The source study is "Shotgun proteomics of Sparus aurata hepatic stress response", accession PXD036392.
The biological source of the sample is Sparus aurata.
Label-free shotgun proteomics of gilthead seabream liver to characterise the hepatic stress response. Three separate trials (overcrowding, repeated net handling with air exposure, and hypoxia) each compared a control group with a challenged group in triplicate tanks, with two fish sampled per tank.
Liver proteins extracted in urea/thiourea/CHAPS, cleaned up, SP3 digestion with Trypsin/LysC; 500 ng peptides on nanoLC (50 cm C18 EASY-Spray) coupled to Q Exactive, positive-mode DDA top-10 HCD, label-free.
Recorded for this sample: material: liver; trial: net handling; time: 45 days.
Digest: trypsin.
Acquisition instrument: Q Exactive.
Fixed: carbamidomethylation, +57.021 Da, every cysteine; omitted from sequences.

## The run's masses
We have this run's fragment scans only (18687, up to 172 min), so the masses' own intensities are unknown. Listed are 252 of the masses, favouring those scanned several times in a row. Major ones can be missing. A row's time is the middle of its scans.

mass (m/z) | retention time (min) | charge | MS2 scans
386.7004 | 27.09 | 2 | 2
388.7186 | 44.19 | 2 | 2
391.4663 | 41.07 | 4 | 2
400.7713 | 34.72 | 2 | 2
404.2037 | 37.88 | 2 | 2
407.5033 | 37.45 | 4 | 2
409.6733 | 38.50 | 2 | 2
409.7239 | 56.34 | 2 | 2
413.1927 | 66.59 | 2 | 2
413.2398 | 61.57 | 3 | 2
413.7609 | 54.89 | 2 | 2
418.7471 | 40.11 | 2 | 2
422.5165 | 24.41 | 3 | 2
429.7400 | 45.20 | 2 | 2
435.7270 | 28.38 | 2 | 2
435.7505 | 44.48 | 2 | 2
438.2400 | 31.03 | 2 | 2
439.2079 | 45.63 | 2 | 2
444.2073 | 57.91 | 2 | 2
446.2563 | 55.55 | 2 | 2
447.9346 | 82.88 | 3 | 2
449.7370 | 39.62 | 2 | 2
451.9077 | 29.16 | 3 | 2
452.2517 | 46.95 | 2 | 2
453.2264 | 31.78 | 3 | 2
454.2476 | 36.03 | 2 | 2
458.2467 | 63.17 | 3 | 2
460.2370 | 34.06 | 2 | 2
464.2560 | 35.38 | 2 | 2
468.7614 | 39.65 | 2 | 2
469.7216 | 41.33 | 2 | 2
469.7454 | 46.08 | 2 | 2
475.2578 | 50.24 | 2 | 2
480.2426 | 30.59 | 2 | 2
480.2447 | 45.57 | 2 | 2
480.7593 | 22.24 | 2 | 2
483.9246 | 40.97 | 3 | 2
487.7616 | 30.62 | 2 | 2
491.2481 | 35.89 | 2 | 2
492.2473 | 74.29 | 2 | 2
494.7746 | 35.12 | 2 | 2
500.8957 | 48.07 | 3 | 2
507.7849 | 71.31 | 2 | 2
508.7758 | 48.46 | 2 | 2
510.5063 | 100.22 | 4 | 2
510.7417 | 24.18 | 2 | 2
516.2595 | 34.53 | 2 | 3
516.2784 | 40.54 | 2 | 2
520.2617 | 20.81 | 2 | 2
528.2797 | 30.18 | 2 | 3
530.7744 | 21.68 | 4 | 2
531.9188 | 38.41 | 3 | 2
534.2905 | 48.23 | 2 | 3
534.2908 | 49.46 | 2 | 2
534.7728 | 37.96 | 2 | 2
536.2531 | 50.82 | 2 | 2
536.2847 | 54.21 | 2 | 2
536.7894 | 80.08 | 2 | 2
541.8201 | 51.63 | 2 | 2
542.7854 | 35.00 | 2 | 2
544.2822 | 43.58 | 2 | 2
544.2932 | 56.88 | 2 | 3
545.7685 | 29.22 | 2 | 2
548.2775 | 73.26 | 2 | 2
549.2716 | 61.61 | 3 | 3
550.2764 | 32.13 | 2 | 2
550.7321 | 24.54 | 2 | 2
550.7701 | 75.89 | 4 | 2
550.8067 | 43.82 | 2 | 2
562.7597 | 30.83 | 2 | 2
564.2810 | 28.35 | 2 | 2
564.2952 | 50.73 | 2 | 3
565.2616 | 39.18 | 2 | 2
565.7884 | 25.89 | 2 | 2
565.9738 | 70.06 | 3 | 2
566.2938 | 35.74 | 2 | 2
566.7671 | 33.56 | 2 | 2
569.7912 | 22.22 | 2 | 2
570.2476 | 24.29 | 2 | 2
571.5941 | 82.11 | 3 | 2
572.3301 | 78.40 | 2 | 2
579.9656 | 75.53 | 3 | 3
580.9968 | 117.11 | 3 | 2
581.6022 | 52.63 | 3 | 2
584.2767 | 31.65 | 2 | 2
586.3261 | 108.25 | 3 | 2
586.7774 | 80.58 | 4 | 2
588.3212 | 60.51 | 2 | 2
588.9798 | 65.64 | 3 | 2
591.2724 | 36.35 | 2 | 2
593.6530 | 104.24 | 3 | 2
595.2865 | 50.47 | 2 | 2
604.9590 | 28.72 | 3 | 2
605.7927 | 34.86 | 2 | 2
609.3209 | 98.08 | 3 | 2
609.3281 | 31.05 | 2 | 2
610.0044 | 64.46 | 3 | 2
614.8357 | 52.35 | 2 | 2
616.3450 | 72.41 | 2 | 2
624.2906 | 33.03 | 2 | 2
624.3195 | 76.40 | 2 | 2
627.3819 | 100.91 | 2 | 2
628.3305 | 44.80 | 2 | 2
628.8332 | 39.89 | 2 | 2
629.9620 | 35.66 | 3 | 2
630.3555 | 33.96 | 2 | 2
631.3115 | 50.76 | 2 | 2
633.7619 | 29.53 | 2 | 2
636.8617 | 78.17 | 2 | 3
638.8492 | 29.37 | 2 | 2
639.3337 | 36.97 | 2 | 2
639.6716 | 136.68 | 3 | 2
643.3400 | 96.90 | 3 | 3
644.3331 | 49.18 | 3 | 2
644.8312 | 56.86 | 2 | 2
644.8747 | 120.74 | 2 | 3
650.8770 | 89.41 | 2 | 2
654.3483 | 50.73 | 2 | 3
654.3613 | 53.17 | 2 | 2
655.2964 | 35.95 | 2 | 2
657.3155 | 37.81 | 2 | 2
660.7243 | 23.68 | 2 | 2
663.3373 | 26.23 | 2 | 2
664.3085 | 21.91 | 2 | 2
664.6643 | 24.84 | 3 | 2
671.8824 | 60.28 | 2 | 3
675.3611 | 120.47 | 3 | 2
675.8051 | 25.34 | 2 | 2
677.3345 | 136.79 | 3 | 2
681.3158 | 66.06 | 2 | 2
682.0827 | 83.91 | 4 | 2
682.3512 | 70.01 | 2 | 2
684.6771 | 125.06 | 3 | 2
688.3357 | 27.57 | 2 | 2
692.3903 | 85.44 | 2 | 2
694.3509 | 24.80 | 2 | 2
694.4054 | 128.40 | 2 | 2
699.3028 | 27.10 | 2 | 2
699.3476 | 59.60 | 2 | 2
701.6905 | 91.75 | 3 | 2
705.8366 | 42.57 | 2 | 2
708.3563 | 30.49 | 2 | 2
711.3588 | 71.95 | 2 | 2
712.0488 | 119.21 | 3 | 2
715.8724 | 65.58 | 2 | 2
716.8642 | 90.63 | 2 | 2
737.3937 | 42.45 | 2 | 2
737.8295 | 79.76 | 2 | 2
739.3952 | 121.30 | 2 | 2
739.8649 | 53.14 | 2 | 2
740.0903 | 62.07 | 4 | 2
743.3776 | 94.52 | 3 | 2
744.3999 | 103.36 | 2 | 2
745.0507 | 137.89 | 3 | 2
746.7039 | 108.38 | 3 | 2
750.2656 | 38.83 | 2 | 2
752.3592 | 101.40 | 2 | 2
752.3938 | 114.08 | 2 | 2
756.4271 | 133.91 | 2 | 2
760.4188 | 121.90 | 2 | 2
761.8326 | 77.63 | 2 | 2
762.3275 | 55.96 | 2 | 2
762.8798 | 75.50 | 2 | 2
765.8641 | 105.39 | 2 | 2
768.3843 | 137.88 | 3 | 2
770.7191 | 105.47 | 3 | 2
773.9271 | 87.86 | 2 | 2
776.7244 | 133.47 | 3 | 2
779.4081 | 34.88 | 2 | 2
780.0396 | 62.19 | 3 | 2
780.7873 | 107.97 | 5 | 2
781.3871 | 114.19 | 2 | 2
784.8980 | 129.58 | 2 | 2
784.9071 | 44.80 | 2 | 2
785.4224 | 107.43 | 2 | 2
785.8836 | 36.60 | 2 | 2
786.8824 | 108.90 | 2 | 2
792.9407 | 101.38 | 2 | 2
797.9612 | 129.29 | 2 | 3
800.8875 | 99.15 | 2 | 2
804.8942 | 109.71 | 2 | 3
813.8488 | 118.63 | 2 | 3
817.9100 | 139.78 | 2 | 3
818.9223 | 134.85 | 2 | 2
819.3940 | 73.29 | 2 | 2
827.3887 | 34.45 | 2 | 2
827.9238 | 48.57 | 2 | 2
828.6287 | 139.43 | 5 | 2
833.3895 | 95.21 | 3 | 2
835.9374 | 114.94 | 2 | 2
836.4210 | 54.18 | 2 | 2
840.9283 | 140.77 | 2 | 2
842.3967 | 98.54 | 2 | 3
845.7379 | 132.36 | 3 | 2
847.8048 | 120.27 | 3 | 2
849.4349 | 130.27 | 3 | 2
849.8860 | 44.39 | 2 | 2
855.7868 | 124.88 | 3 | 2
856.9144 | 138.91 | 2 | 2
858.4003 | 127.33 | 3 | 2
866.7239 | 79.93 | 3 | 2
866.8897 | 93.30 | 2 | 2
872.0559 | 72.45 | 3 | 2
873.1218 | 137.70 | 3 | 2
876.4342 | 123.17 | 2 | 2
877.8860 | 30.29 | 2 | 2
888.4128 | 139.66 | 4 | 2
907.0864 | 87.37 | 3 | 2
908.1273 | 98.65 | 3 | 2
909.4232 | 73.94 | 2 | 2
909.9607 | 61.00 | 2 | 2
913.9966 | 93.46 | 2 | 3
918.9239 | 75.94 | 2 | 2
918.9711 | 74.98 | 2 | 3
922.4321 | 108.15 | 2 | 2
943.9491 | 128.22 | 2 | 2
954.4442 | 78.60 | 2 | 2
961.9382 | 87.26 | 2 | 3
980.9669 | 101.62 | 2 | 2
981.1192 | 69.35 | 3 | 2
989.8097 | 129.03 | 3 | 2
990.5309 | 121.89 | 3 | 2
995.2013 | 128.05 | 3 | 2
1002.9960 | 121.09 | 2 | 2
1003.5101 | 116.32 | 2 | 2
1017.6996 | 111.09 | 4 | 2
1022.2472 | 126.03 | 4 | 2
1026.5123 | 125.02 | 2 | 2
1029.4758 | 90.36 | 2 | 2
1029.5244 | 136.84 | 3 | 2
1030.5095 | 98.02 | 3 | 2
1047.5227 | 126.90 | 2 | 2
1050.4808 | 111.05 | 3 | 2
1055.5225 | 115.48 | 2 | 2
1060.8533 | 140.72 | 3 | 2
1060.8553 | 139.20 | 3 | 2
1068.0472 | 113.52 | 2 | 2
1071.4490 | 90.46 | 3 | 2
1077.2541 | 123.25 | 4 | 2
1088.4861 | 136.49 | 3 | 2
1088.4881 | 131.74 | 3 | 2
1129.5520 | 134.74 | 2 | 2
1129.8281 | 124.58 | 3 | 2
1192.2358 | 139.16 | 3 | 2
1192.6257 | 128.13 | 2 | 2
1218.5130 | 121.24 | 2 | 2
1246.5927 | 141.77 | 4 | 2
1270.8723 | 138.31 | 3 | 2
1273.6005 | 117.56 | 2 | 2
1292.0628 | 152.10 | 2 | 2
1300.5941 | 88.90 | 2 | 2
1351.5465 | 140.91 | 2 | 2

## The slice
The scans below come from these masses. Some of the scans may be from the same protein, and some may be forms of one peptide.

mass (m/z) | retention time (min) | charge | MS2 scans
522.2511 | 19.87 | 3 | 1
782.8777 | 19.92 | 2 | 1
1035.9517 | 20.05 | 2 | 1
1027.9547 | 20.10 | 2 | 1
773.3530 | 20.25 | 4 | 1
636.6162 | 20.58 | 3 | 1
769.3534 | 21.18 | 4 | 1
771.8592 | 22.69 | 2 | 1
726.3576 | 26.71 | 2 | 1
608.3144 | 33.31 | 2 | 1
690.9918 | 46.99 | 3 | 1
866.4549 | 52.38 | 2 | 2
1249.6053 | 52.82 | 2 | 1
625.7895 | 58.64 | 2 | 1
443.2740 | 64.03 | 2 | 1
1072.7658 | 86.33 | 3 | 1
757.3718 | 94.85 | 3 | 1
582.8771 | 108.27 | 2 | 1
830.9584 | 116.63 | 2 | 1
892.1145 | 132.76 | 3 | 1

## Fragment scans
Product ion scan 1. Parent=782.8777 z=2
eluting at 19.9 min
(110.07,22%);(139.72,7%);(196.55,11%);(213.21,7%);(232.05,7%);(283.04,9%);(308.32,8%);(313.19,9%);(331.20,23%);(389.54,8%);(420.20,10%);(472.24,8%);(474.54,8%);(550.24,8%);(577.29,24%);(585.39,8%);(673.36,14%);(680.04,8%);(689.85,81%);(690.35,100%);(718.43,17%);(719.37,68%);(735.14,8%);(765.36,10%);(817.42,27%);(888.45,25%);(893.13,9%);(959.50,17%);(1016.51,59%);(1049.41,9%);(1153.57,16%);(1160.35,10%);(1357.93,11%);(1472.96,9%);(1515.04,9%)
Peptide call: GEPGAHGAAGSP[+15.9949]GLAGSR (35%)
Labelled peaks: 110.07 is imm. H; 420.20 is int(PGAHG); 577.29 is y13^2; 673.36 is y7; 689.85 is y16^2; 690.35 is y16^2 iso1; 817.42 is y9; 888.45 is y10; 959.50 is y11; 1016.51 is y12; 1153.57 is y13

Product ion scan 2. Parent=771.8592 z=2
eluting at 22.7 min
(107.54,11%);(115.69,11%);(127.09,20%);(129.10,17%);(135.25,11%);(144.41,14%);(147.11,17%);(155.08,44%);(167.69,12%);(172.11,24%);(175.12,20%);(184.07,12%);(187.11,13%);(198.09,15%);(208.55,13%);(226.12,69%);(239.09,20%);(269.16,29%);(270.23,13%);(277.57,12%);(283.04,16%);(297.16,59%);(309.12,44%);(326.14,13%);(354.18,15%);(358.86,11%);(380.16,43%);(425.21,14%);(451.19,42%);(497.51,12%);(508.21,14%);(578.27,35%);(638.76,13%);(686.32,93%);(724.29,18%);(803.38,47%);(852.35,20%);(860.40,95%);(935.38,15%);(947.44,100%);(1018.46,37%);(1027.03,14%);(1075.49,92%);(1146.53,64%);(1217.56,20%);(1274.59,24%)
Peptide call: GNPGAAGASGPQGSMGAR (98%)
Labelled peaks: 127.09 is int(PG-CO); 155.08 is int(PG); 175.12 is y1; 226.12 is int(PQ); 297.16 is int(PGAA); 309.12 is b4-NH3; 326.14 is b4; 354.18 is int(PGAAG); 380.16 is b5-NH3; 425.21 is int(PGAAGA); 451.19 is b6-NH3; 508.21 is b7-NH3; 578.27 is y6; 686.32 is y16^2; 803.38 is y8; 860.40 is y9; 947.44 is y10; 1018.46 is y11; 1075.49 is y12; 1146.53 is y13; 1217.56 is y14; 1274.59 is y15

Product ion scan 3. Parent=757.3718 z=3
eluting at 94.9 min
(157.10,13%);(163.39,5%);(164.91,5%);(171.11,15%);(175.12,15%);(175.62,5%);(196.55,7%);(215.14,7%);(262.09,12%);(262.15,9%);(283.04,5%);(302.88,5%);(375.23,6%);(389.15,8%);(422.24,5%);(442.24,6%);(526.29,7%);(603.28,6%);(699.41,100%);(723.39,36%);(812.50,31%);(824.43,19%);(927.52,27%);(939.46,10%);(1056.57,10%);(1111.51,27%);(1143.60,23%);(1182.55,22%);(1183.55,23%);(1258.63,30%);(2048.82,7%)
Peptide call: AVTCIDLTTLAGDDTPSNIHR (90%)
Labelled peaks: 171.11 is b2; 175.12 is y1; 389.15 is int(CID); 723.39 is y6; 824.43 is y7; 939.46 is y8; 1111.51 is y10; 1182.55 is y11; 1183.55 is y11 iso1

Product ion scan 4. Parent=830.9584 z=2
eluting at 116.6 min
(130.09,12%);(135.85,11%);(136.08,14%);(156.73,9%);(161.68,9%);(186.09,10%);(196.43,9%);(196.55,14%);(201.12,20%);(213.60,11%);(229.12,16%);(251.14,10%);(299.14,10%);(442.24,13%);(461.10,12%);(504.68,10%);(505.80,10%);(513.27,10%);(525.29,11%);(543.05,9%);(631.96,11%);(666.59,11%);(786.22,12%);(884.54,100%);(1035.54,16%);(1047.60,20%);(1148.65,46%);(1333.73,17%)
Peptide call: EVVNATYPVAIVMVR (90%)
Labelled peaks: 136.08 is imm. Y; 186.09 is int(NA); 201.12 is a2; 229.12 is b2; 513.27 is b5; 884.54 is y8; 1047.60 is y9; 1148.65 is y10; 1333.73 is y12

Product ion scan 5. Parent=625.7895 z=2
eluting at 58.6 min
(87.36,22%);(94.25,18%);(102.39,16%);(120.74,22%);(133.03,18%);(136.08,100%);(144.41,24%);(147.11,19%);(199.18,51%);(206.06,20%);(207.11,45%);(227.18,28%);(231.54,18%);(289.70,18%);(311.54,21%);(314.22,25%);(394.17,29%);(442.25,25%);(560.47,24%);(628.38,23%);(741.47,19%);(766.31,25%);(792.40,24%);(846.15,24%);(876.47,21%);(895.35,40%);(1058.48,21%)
Peptide call: ILEEWGESCK (99%)
Labelled peaks: 147.11 is y1; 199.18 is a2; 227.18 is b2; 394.17 is y3; 766.31 is y6; 895.35 is y7

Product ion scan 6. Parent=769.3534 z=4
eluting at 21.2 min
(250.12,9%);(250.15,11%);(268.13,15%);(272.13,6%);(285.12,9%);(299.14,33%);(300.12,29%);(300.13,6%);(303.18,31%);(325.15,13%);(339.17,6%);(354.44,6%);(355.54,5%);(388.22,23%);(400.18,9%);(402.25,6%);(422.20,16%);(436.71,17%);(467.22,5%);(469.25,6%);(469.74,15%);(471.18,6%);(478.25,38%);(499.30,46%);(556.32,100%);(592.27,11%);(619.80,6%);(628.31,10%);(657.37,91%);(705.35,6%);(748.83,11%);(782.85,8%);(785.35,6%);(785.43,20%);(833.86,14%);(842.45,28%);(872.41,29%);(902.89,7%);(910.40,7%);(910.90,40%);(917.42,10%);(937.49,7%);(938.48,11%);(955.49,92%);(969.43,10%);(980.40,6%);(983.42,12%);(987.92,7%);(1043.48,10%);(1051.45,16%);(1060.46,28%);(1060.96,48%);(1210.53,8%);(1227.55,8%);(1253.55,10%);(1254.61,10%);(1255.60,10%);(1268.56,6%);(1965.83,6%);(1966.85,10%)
Peptide call: GP[+15.9949]PGPP[+15.9949]GPP[+15.9949]GSQGHTGHAGEP[+15.9949]GEP[+15.9949]GQTGPVGAR (20%); GPP[+15.9949]GPP[+15.9949]GP[+15.9949]PGSQGHTGHAGEP[+15.9949]GEP[+15.9949]GQTGPVGAR (20%)
The doubt is over which residue is modified.
Labelled peaks (top candidate): 250.12 is b3-H2O; 250.15 is y5^2; 268.13 is b3; 299.14 is int(P[+15.9949]GQ); 300.12 is int(GEP[+15.9949]); 303.18 is y3; 325.15 is b4; 400.18 is int(P[+15.9949]GQT); 402.25 is y4; 422.20 is b5; 469.25 is y10-H2O^2; 469.74 is y10-NH3^2; 478.25 is y10^2; 499.30 is y5; 556.32 is y6; 592.27 is b7; 657.37 is y7; 785.43 is y8; 842.45 is y9; 910.90 is b20^2; 917.42 is y29^3; 937.49 is y10-H2O; 955.49 is y10; 1051.45 is b23-H2O^2; 1060.46 is b23^2; 1060.96 is b23^2 iso1; 1254.61 is y13; 1255.60 is y13 iso1; 1268.56 is b14

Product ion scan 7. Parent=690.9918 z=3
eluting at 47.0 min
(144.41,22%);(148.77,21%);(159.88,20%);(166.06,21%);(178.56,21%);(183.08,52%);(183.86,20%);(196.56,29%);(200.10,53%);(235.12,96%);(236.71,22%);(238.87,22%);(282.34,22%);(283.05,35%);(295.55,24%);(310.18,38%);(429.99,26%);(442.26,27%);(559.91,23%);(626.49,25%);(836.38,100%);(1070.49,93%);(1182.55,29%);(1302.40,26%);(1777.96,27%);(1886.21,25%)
Peptide call: AQEETIETVPHPADQDYK (60%)
Labelled peaks: 183.08 is b2-NH3; 200.10 is b2; 310.18 is y2; 836.38 is y7; 1070.49 is y9

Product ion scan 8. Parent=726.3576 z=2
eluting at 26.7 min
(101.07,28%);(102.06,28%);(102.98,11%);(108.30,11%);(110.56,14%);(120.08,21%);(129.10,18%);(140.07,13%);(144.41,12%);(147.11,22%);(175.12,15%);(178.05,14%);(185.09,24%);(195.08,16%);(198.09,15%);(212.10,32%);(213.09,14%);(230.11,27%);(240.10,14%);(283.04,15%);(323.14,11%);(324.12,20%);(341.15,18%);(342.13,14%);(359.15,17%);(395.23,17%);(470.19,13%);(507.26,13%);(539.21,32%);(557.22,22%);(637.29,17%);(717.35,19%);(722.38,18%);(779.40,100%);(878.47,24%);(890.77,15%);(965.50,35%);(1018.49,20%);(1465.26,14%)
Peptide call: QTEQSVGTQQAFK (60%); QTEQSVGAQQTFK (30%)
The fragments do not clearly separate these candidates.
Labelled peaks (top candidate): 101.07 is a1; 102.06 is imm. E; 120.08 is imm. F; 129.10 is y1-H2O; 147.11 is y1; 212.10 is b2-H2O; 213.09 is b2-NH3; 230.11 is b2; 341.15 is b3-H2O; 342.13 is b3-NH3; 359.15 is b3; 470.19 is b4-NH3; 557.22 is b5-NH3; 717.35 is precursor-H2O^2; 722.38 is y6; 779.40 is y7; 878.47 is y8; 965.50 is y9

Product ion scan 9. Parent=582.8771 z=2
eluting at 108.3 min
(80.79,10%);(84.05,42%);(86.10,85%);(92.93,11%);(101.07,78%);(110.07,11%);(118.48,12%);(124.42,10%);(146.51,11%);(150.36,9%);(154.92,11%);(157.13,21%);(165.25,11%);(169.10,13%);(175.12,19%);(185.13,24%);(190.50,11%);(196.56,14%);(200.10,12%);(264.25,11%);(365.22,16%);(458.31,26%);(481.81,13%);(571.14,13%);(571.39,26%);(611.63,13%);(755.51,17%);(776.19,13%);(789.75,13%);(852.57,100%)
Peptide call: IAQPALIGLIR (99%)
Labelled peaks: 84.05 is imm. Q-NH3; 86.10 is imm. L/I; 101.07 is imm. Q; 157.13 is a2; 169.10 is int(PA); 175.12 is y1; 185.13 is b2; 200.10 is int(AQ); 458.31 is y4; 571.39 is y5; 755.51 is y7; 852.57 is y8

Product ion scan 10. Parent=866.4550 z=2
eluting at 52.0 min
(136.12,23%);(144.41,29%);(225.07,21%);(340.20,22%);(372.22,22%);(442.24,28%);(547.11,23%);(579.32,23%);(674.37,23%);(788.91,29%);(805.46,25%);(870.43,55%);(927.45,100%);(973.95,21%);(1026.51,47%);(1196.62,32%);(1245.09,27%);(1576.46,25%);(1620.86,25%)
Peptide call: VGPGGPAGIVGPP[+15.9949]GSSGPAGK (35%)
Labelled peaks: 372.22 is y4; 805.46 is b10; 870.43 is y10; 927.45 is y11; 1026.51 is y12; 1196.62 is y14

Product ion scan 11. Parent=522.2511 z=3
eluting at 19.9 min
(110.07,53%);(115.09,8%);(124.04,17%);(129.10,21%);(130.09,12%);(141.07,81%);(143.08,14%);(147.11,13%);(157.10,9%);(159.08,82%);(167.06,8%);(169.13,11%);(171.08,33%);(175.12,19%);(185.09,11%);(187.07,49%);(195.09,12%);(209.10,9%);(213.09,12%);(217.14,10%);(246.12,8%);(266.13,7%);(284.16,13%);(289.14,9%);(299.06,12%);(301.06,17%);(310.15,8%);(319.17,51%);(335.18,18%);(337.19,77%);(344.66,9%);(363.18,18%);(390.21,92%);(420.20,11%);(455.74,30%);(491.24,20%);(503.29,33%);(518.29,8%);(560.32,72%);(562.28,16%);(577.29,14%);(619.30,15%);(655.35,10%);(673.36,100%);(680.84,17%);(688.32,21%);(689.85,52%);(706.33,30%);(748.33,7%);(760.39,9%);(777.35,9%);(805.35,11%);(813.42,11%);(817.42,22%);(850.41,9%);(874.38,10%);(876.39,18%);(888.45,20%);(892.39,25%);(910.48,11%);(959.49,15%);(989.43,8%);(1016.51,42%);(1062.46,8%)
Peptide call: GEPGAHGAAGSP[+15.9949]GLAGSR (75%)
Labelled peaks: 110.07 is imm. H; 115.09 is int(AA-CO); 143.08 is int(AA); 159.08 is a2; 171.08 is int(P[+15.9949]G); 175.12 is y1; 187.07 is b2; 195.09 is int(HG); 209.10 is int(AH); 266.13 is int(GAH); 284.16 is int(P[+15.9949]GL); 319.17 is y3; 337.19 is y7^2; 363.18 is int(PGAH); 390.21 is y4; 420.20 is int(PGAHG); 491.24 is int(PGAHGA); 503.29 is y5; 560.32 is y6; 577.29 is y13^2; 655.35 is y7-H2O; 673.36 is y7; 680.84 is y16-H2O^2; 689.85 is y16^2; 748.33 is b9; 760.39 is y8; 805.35 is b10; 817.42 is y9; 874.38 is b11-H2O; 888.45 is y10; 892.39 is b11; 959.49 is y11; 1016.51 is y12; 1062.46 is b13

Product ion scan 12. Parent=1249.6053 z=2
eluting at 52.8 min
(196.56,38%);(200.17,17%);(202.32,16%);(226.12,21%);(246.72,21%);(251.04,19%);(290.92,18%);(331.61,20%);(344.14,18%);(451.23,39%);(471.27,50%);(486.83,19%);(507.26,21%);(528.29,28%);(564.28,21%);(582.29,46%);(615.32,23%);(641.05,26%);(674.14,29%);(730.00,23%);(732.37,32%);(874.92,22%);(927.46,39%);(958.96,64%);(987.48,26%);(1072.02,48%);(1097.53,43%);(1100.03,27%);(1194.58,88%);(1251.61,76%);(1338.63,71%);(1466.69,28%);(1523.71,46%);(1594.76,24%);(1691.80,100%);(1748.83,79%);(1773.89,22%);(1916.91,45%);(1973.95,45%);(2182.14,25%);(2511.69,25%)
Peptide call: GELGPAGPAGPAGQSGPP[+15.9949]GPSGASGPAGAR (75%)
Labelled peaks: 226.12 is int(GPA); 451.23 is int(PAGPAG); 471.27 is y5; 507.26 is b6-H2O; 528.29 is y6; 564.28 is b7-H2O; 582.29 is b7; 615.32 is y7; 732.37 is b9-H2O; 874.92 is y21^2; 927.46 is y11; 958.96 is y23^2; 987.48 is y24^2; 1097.53 is y13; 1100.03 is y27^2; 1194.58 is y14; 1251.61 is y15; 1338.63 is y16; 1466.69 is y17; 1523.71 is y18; 1594.76 is y19; 1691.80 is y20; 1748.83 is y21; 1916.91 is y23; 1973.95 is y24

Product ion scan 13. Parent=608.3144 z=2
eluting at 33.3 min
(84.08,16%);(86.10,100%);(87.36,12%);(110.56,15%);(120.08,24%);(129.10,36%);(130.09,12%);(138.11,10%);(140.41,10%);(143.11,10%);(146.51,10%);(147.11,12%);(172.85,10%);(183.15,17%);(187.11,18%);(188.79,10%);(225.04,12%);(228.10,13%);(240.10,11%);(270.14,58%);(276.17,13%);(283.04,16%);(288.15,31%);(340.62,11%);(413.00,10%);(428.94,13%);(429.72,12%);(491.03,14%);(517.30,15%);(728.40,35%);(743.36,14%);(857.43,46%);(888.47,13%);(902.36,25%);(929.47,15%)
Peptide call: no reliable match

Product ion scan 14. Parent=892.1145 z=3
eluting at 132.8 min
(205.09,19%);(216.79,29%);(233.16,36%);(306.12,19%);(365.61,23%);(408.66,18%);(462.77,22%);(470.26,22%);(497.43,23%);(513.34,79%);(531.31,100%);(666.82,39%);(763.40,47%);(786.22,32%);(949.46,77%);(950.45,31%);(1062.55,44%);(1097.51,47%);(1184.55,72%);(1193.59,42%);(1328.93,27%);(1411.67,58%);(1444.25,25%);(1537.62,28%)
Peptide call: GLQVVEHACSVTSLMLGETMPSVTK (60%)
Labelled peaks: 531.31 is y5; 949.46 is y9; 1062.55 is y10; 1193.59 is y11

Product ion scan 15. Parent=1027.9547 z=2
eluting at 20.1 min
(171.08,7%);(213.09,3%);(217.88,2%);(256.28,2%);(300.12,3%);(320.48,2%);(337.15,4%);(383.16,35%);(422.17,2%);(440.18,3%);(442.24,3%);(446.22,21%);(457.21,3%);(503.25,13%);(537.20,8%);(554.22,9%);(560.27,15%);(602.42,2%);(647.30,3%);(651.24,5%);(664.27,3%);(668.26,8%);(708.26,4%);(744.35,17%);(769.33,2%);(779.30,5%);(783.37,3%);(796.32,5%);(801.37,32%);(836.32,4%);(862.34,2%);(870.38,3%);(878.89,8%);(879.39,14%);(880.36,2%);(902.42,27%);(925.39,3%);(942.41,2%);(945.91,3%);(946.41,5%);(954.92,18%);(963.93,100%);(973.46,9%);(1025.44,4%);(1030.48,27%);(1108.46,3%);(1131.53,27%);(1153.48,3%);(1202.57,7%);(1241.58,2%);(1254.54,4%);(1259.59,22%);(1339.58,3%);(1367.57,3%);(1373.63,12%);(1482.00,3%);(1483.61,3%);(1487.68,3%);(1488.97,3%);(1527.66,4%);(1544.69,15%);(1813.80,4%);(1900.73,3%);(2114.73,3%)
Peptide call: GAP[+15.9949]GPDGNNGATGATGPSGGP[+15.9949]GEK (75%)
Labelled peaks: 171.08 is int(P[+15.9949]G); 213.09 is int(PD); 300.12 is int(P[+15.9949]GE); 383.16 is int(P[+15.9949]GPD); 440.18 is int(P[+15.9949]GPDG); 446.22 is y4; 503.25 is y5; 554.22 is int(P[+15.9949]GPDGN); 560.27 is y6; 647.30 is y7; 664.27 is b8-H2O; 744.35 is y8; 779.30 is b9-NH3; 783.37 is y9-H2O; 796.32 is b9; 801.37 is y9; 836.32 is b10-NH3; 870.38 is y20-NH3^2; 878.89 is y20^2; 879.39 is y20^2 iso1; 902.42 is y10; 954.92 is y22-H2O^2; 963.93 is y22^2; 973.46 is y11; 1025.44 is b12; 1030.48 is y12; 1131.53 is y13; 1153.48 is b14; 1202.57 is y14; 1241.58 is y15-H2O; 1254.54 is b15; 1259.59 is y15; 1373.63 is y16; 1487.68 is y17; 1527.66 is y18-NH3; 1544.69 is y18; 1813.80 is y21

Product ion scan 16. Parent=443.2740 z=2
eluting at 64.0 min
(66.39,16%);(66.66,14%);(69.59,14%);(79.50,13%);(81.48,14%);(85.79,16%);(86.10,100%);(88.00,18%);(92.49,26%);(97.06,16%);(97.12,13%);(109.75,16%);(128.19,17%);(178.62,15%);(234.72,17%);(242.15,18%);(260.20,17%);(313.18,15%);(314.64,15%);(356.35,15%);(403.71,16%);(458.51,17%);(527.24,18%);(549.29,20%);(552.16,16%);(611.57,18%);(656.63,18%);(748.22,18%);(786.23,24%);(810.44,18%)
Peptide call: VVNALELK (80%)
Labelled peaks: 86.10 is imm. L/I; 260.20 is y2; 313.18 is b3

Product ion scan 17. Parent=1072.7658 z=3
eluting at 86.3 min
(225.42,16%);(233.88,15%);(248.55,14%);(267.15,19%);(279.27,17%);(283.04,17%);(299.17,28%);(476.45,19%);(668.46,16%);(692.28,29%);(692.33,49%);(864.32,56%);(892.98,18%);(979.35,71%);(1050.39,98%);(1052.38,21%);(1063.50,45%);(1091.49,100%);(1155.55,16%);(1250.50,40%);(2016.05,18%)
Peptide call: FFTDNRFYPNTCCNESIADGDCNENR (60%)
Labelled peaks: 267.15 is a2; 692.28 is y5; 864.32 is y7; 979.35 is y8; 1050.39 is y9; 1063.50 is a8; 1091.49 is b8; 1250.50 is y11

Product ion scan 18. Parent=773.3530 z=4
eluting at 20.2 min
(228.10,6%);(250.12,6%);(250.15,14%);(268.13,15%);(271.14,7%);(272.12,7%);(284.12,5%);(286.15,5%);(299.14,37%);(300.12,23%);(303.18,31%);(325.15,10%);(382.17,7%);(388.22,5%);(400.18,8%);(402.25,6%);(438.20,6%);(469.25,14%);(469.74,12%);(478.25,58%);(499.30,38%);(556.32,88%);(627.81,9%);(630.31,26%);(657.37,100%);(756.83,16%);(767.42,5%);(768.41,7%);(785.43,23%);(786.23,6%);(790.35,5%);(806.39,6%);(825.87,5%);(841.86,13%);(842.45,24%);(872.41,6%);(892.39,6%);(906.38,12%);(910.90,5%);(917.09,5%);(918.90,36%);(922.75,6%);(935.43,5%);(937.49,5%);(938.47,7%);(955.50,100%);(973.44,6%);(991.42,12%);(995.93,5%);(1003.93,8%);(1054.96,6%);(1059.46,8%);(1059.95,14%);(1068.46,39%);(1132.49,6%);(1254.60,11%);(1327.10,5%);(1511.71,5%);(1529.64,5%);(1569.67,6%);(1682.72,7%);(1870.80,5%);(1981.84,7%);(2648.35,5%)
Peptide call: GP[+15.9949]PGP[+15.9949]P[+15.9949]GPP[+15.9949]GSQGHTGHAGEP[+15.9949]GEP[+15.9949]GQTGPVGAR (15%); GPP[+15.9949]GP[+15.9949]PGP[+15.9949]P[+15.9949]GSQGHTGHAGEP[+15.9949]GEP[+15.9949]GQTGPVGAR (15%)
The doubt is over which residue is modified.
Labelled peaks (top candidate): 250.12 is b3-H2O; 250.15 is y5^2; 268.13 is b3; 284.12 is int(GP[+15.9949]P[+15.9949]); 286.15 is y3-NH3; 299.14 is int(P[+15.9949]GQ); 300.12 is int(GEP[+15.9949]); 303.18 is y3; 325.15 is b4; 400.18 is int(P[+15.9949]GQT); 402.25 is y4; 438.20 is b5; 469.25 is y10-H2O^2; 469.74 is y10-NH3^2; 478.25 is y10^2; 499.30 is y5; 556.32 is y6; 627.81 is y13^2; 657.37 is y7; 767.42 is y8-H2O; 768.41 is y8-NH3; 785.43 is y8; 790.35 is b17^2; 825.87 is b18^2; 842.45 is y9; 918.90 is b20^2; 922.75 is y29^3; 937.49 is y10-H2O; 938.47 is y10-NH3; 955.50 is y10; 1003.93 is b22^2; 1059.46 is b23-H2O^2; 1059.95 is b23-H2O^2 iso1; 1068.46 is b23^2; 1254.60 is y13; 1327.10 is y28^2; 1511.71 is y16

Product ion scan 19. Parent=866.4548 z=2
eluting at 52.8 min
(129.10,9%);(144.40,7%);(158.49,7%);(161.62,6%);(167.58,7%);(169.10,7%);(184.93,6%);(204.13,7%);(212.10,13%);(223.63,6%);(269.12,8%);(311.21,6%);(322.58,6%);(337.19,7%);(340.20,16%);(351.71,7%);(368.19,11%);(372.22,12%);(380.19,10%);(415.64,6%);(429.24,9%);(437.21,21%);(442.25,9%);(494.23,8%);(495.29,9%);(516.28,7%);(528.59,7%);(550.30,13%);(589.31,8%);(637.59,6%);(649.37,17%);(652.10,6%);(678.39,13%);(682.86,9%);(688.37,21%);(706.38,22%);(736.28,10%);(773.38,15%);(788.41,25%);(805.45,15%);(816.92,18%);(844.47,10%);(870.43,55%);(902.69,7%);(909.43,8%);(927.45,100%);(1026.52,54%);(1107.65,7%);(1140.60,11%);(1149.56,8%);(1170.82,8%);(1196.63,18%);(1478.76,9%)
Peptide call: VGPGGPAGIVGPP[+15.9949]GSSGPAGK (70%)
Labelled peaks: 129.10 is a2; 169.10 is int(PA); 204.13 is y2; 212.10 is int(GPG); 269.12 is int(GPGG); 340.20 is a5; 368.19 is b5; 372.22 is y4; 380.19 is int(PGGPA); 429.24 is y5; 437.21 is int(PGGPAG); 495.29 is int(PAGIVG); 516.28 is y6; 678.39 is a9; 682.86 is y16^2; 688.37 is b9-H2O; 706.38 is b9; 773.38 is y9; 788.41 is y19^2; 805.45 is b10; 816.92 is y20^2; 844.47 is b11-H2O; 870.43 is y10; 909.43 is y11-H2O; 927.45 is y11; 1026.52 is y12; 1196.63 is y14; 1478.76 is y18

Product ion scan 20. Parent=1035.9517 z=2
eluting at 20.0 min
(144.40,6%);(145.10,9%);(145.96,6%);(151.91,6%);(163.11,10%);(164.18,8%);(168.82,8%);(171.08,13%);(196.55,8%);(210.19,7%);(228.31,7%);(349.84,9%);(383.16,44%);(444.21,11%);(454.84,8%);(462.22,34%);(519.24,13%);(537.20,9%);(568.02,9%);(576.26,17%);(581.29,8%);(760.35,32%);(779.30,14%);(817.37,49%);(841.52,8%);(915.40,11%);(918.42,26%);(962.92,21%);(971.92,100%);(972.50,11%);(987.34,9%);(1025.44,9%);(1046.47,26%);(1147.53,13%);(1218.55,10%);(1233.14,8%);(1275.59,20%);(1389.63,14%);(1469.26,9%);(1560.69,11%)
Peptide call: GAP[+15.9949]GPDGNNGATGATGP[+15.9949]SGGP[+15.9949]GEK (40%)
Labelled peaks: 171.08 is int(P[+15.9949]G); 383.16 is int(P[+15.9949]GPD); 760.35 is y8; 779.30 is b9-NH3; 817.37 is y9; 915.40 is y21^2; 918.42 is y10; 962.92 is y22-H2O^2; 971.92 is y22^2; 1025.44 is b12; 1046.47 is y12; 1147.53 is y13; 1218.55 is y14; 1275.59 is y15; 1389.63 is y16; 1560.69 is y18

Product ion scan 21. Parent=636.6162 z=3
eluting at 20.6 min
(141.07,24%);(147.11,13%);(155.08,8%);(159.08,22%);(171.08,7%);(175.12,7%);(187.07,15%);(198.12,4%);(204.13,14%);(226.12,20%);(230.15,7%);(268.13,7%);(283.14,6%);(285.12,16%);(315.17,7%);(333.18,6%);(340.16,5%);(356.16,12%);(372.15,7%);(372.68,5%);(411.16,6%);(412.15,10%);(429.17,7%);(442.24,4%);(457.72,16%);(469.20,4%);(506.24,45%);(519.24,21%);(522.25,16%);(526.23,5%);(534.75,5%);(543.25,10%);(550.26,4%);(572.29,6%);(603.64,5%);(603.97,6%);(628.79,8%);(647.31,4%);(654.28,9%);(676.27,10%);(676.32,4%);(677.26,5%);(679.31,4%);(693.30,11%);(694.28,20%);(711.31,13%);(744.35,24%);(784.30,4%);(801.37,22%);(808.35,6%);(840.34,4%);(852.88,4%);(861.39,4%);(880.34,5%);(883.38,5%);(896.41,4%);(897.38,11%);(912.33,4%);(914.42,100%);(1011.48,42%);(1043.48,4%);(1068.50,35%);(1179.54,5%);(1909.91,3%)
Peptide call: GEP[+15.9949]GNSGPQGPP[+15.9949]GPQGEEGK (65%); GEPGNSGP[+15.9949]QGPP[+15.9949]GPQGEEGK (5%)
The doubt is over which residue is modified.
Labelled peaks (top candidate): 147.11 is y1; 155.08 is int(GP); 159.08 is a2; 171.08 is int(P[+15.9949]G); 187.07 is b2; 198.12 is int(PQ-CO); 204.13 is y2; 226.12 is int(PQ); 268.13 is int(GPP[+15.9949]); 283.14 is int(GPQ); 285.12 is int(P[+15.9949]GN); 315.17 is y3-H2O; 333.18 is y3; 340.16 is int(GPQG); 356.16 is int(NSGP); 372.15 is int(P[+15.9949]GNS); 372.68 is y7^2; 429.17 is int(P[+15.9949]GNSG); 457.72 is y9^2; 506.24 is y10^2; 519.24 is y5; 526.23 is int(P[+15.9949]GNSGP); 534.75 is y11^2; 550.26 is int(PQGPP[+15.9949]G); 694.28 is b8-H2O; 744.35 is y7; 801.37 is y8; 840.34 is b9; 852.88 is y18-NH3^2; 861.39 is y18^2; 880.34 is b10-NH3; 896.41 is y9-H2O; 914.42 is y9; 1011.48 is y10; 1068.50 is y11; 1179.54 is y12-NH3

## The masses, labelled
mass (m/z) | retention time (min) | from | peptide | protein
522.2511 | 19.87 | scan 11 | GEPGAHGAAGSP[+15.9949]GLAGSR (uncertain) | COL1A2, if the peptide is right
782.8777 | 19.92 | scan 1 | GEPGAHGAAGSP[+15.9949]GLAGSR (only a guess) | COL1A2, if the peptide is right
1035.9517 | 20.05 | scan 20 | GAP[+15.9949]GPDGNNGATGATGP[+15.9949]SGGP[+15.9949]GEK (only a guess) | COL1A2, if the peptide is right
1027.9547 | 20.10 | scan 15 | GAP[+15.9949]GPDGNNGATGATGPSGGP[+15.9949]GEK (uncertain) | COL1A2, if the peptide is right
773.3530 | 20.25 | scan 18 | GP[+15.9949]PGP[+15.9949]P[+15.9949]GPP[+15.9949]GSQGHTGHAGEP[+15.9949]GEP[+15.9949]GQTGPVGAR (only a guess) | COL1A2, if the peptide is right
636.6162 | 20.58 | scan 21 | GEP[+15.9949]GNSGPQGPP[+15.9949]GPQGEEGK (uncertain) | COL1A2, if the peptide is right
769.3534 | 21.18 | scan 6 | GP[+15.9949]PGPP[+15.9949]GPP[+15.9949]GSQGHTGHAGEP[+15.9949]GEP[+15.9949]GQTGPVGAR (only a guess) | COL1A2, if the peptide is right
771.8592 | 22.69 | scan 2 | GNPGAAGASGPQGSMGAR | COL1A2
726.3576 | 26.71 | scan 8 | QTEQSVGTQQAFK (uncertain) | -
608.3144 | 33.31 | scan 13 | unlabelled | -
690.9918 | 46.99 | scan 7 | AQEETIETVPHPADQDYK (uncertain) | PARP3, if the peptide is right
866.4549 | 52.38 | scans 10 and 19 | VGPGGPAGIVGPP[+15.9949]GSSGPAGK (uncertain) | COL1A2, if the peptide is right
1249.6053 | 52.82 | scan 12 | GELGPAGPAGPAGQSGPP[+15.9949]GPSGASGPAGAR (uncertain) | COL1A2, if the peptide is right
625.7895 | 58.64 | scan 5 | ILEEWGESCK | MANF
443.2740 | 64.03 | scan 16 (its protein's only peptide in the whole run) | VVNALELK (uncertain) | ABCA5, if the peptide is right (rests on one peptide)
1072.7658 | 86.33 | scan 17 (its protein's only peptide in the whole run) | FFTDNRFYPNTCCNESIADGDCNENR (uncertain) | tspan34a, if the peptide is right (rests on one peptide)
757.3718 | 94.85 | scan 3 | AVTCIDLTTLAGDDTPSNIHR | DERA
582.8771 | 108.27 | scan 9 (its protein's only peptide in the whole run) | IAQPALIGLIR | Uncharacterized protein (A0A671Z417) (rests on one peptide)
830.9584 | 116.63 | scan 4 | EVVNATYPVAIVMVR | DERA
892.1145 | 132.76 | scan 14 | GLQVVEHACSVTSLMLGETMPSVTK (uncertain) | ALDH6A1, if the peptide is right

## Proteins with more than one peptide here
- Scans 3 and 4: 2 peptides of Deoxyribose-phosphate aldolase (DERA, A0A671TPJ9). These scans cover residues 50-70 and 224-238 of its 334 residues.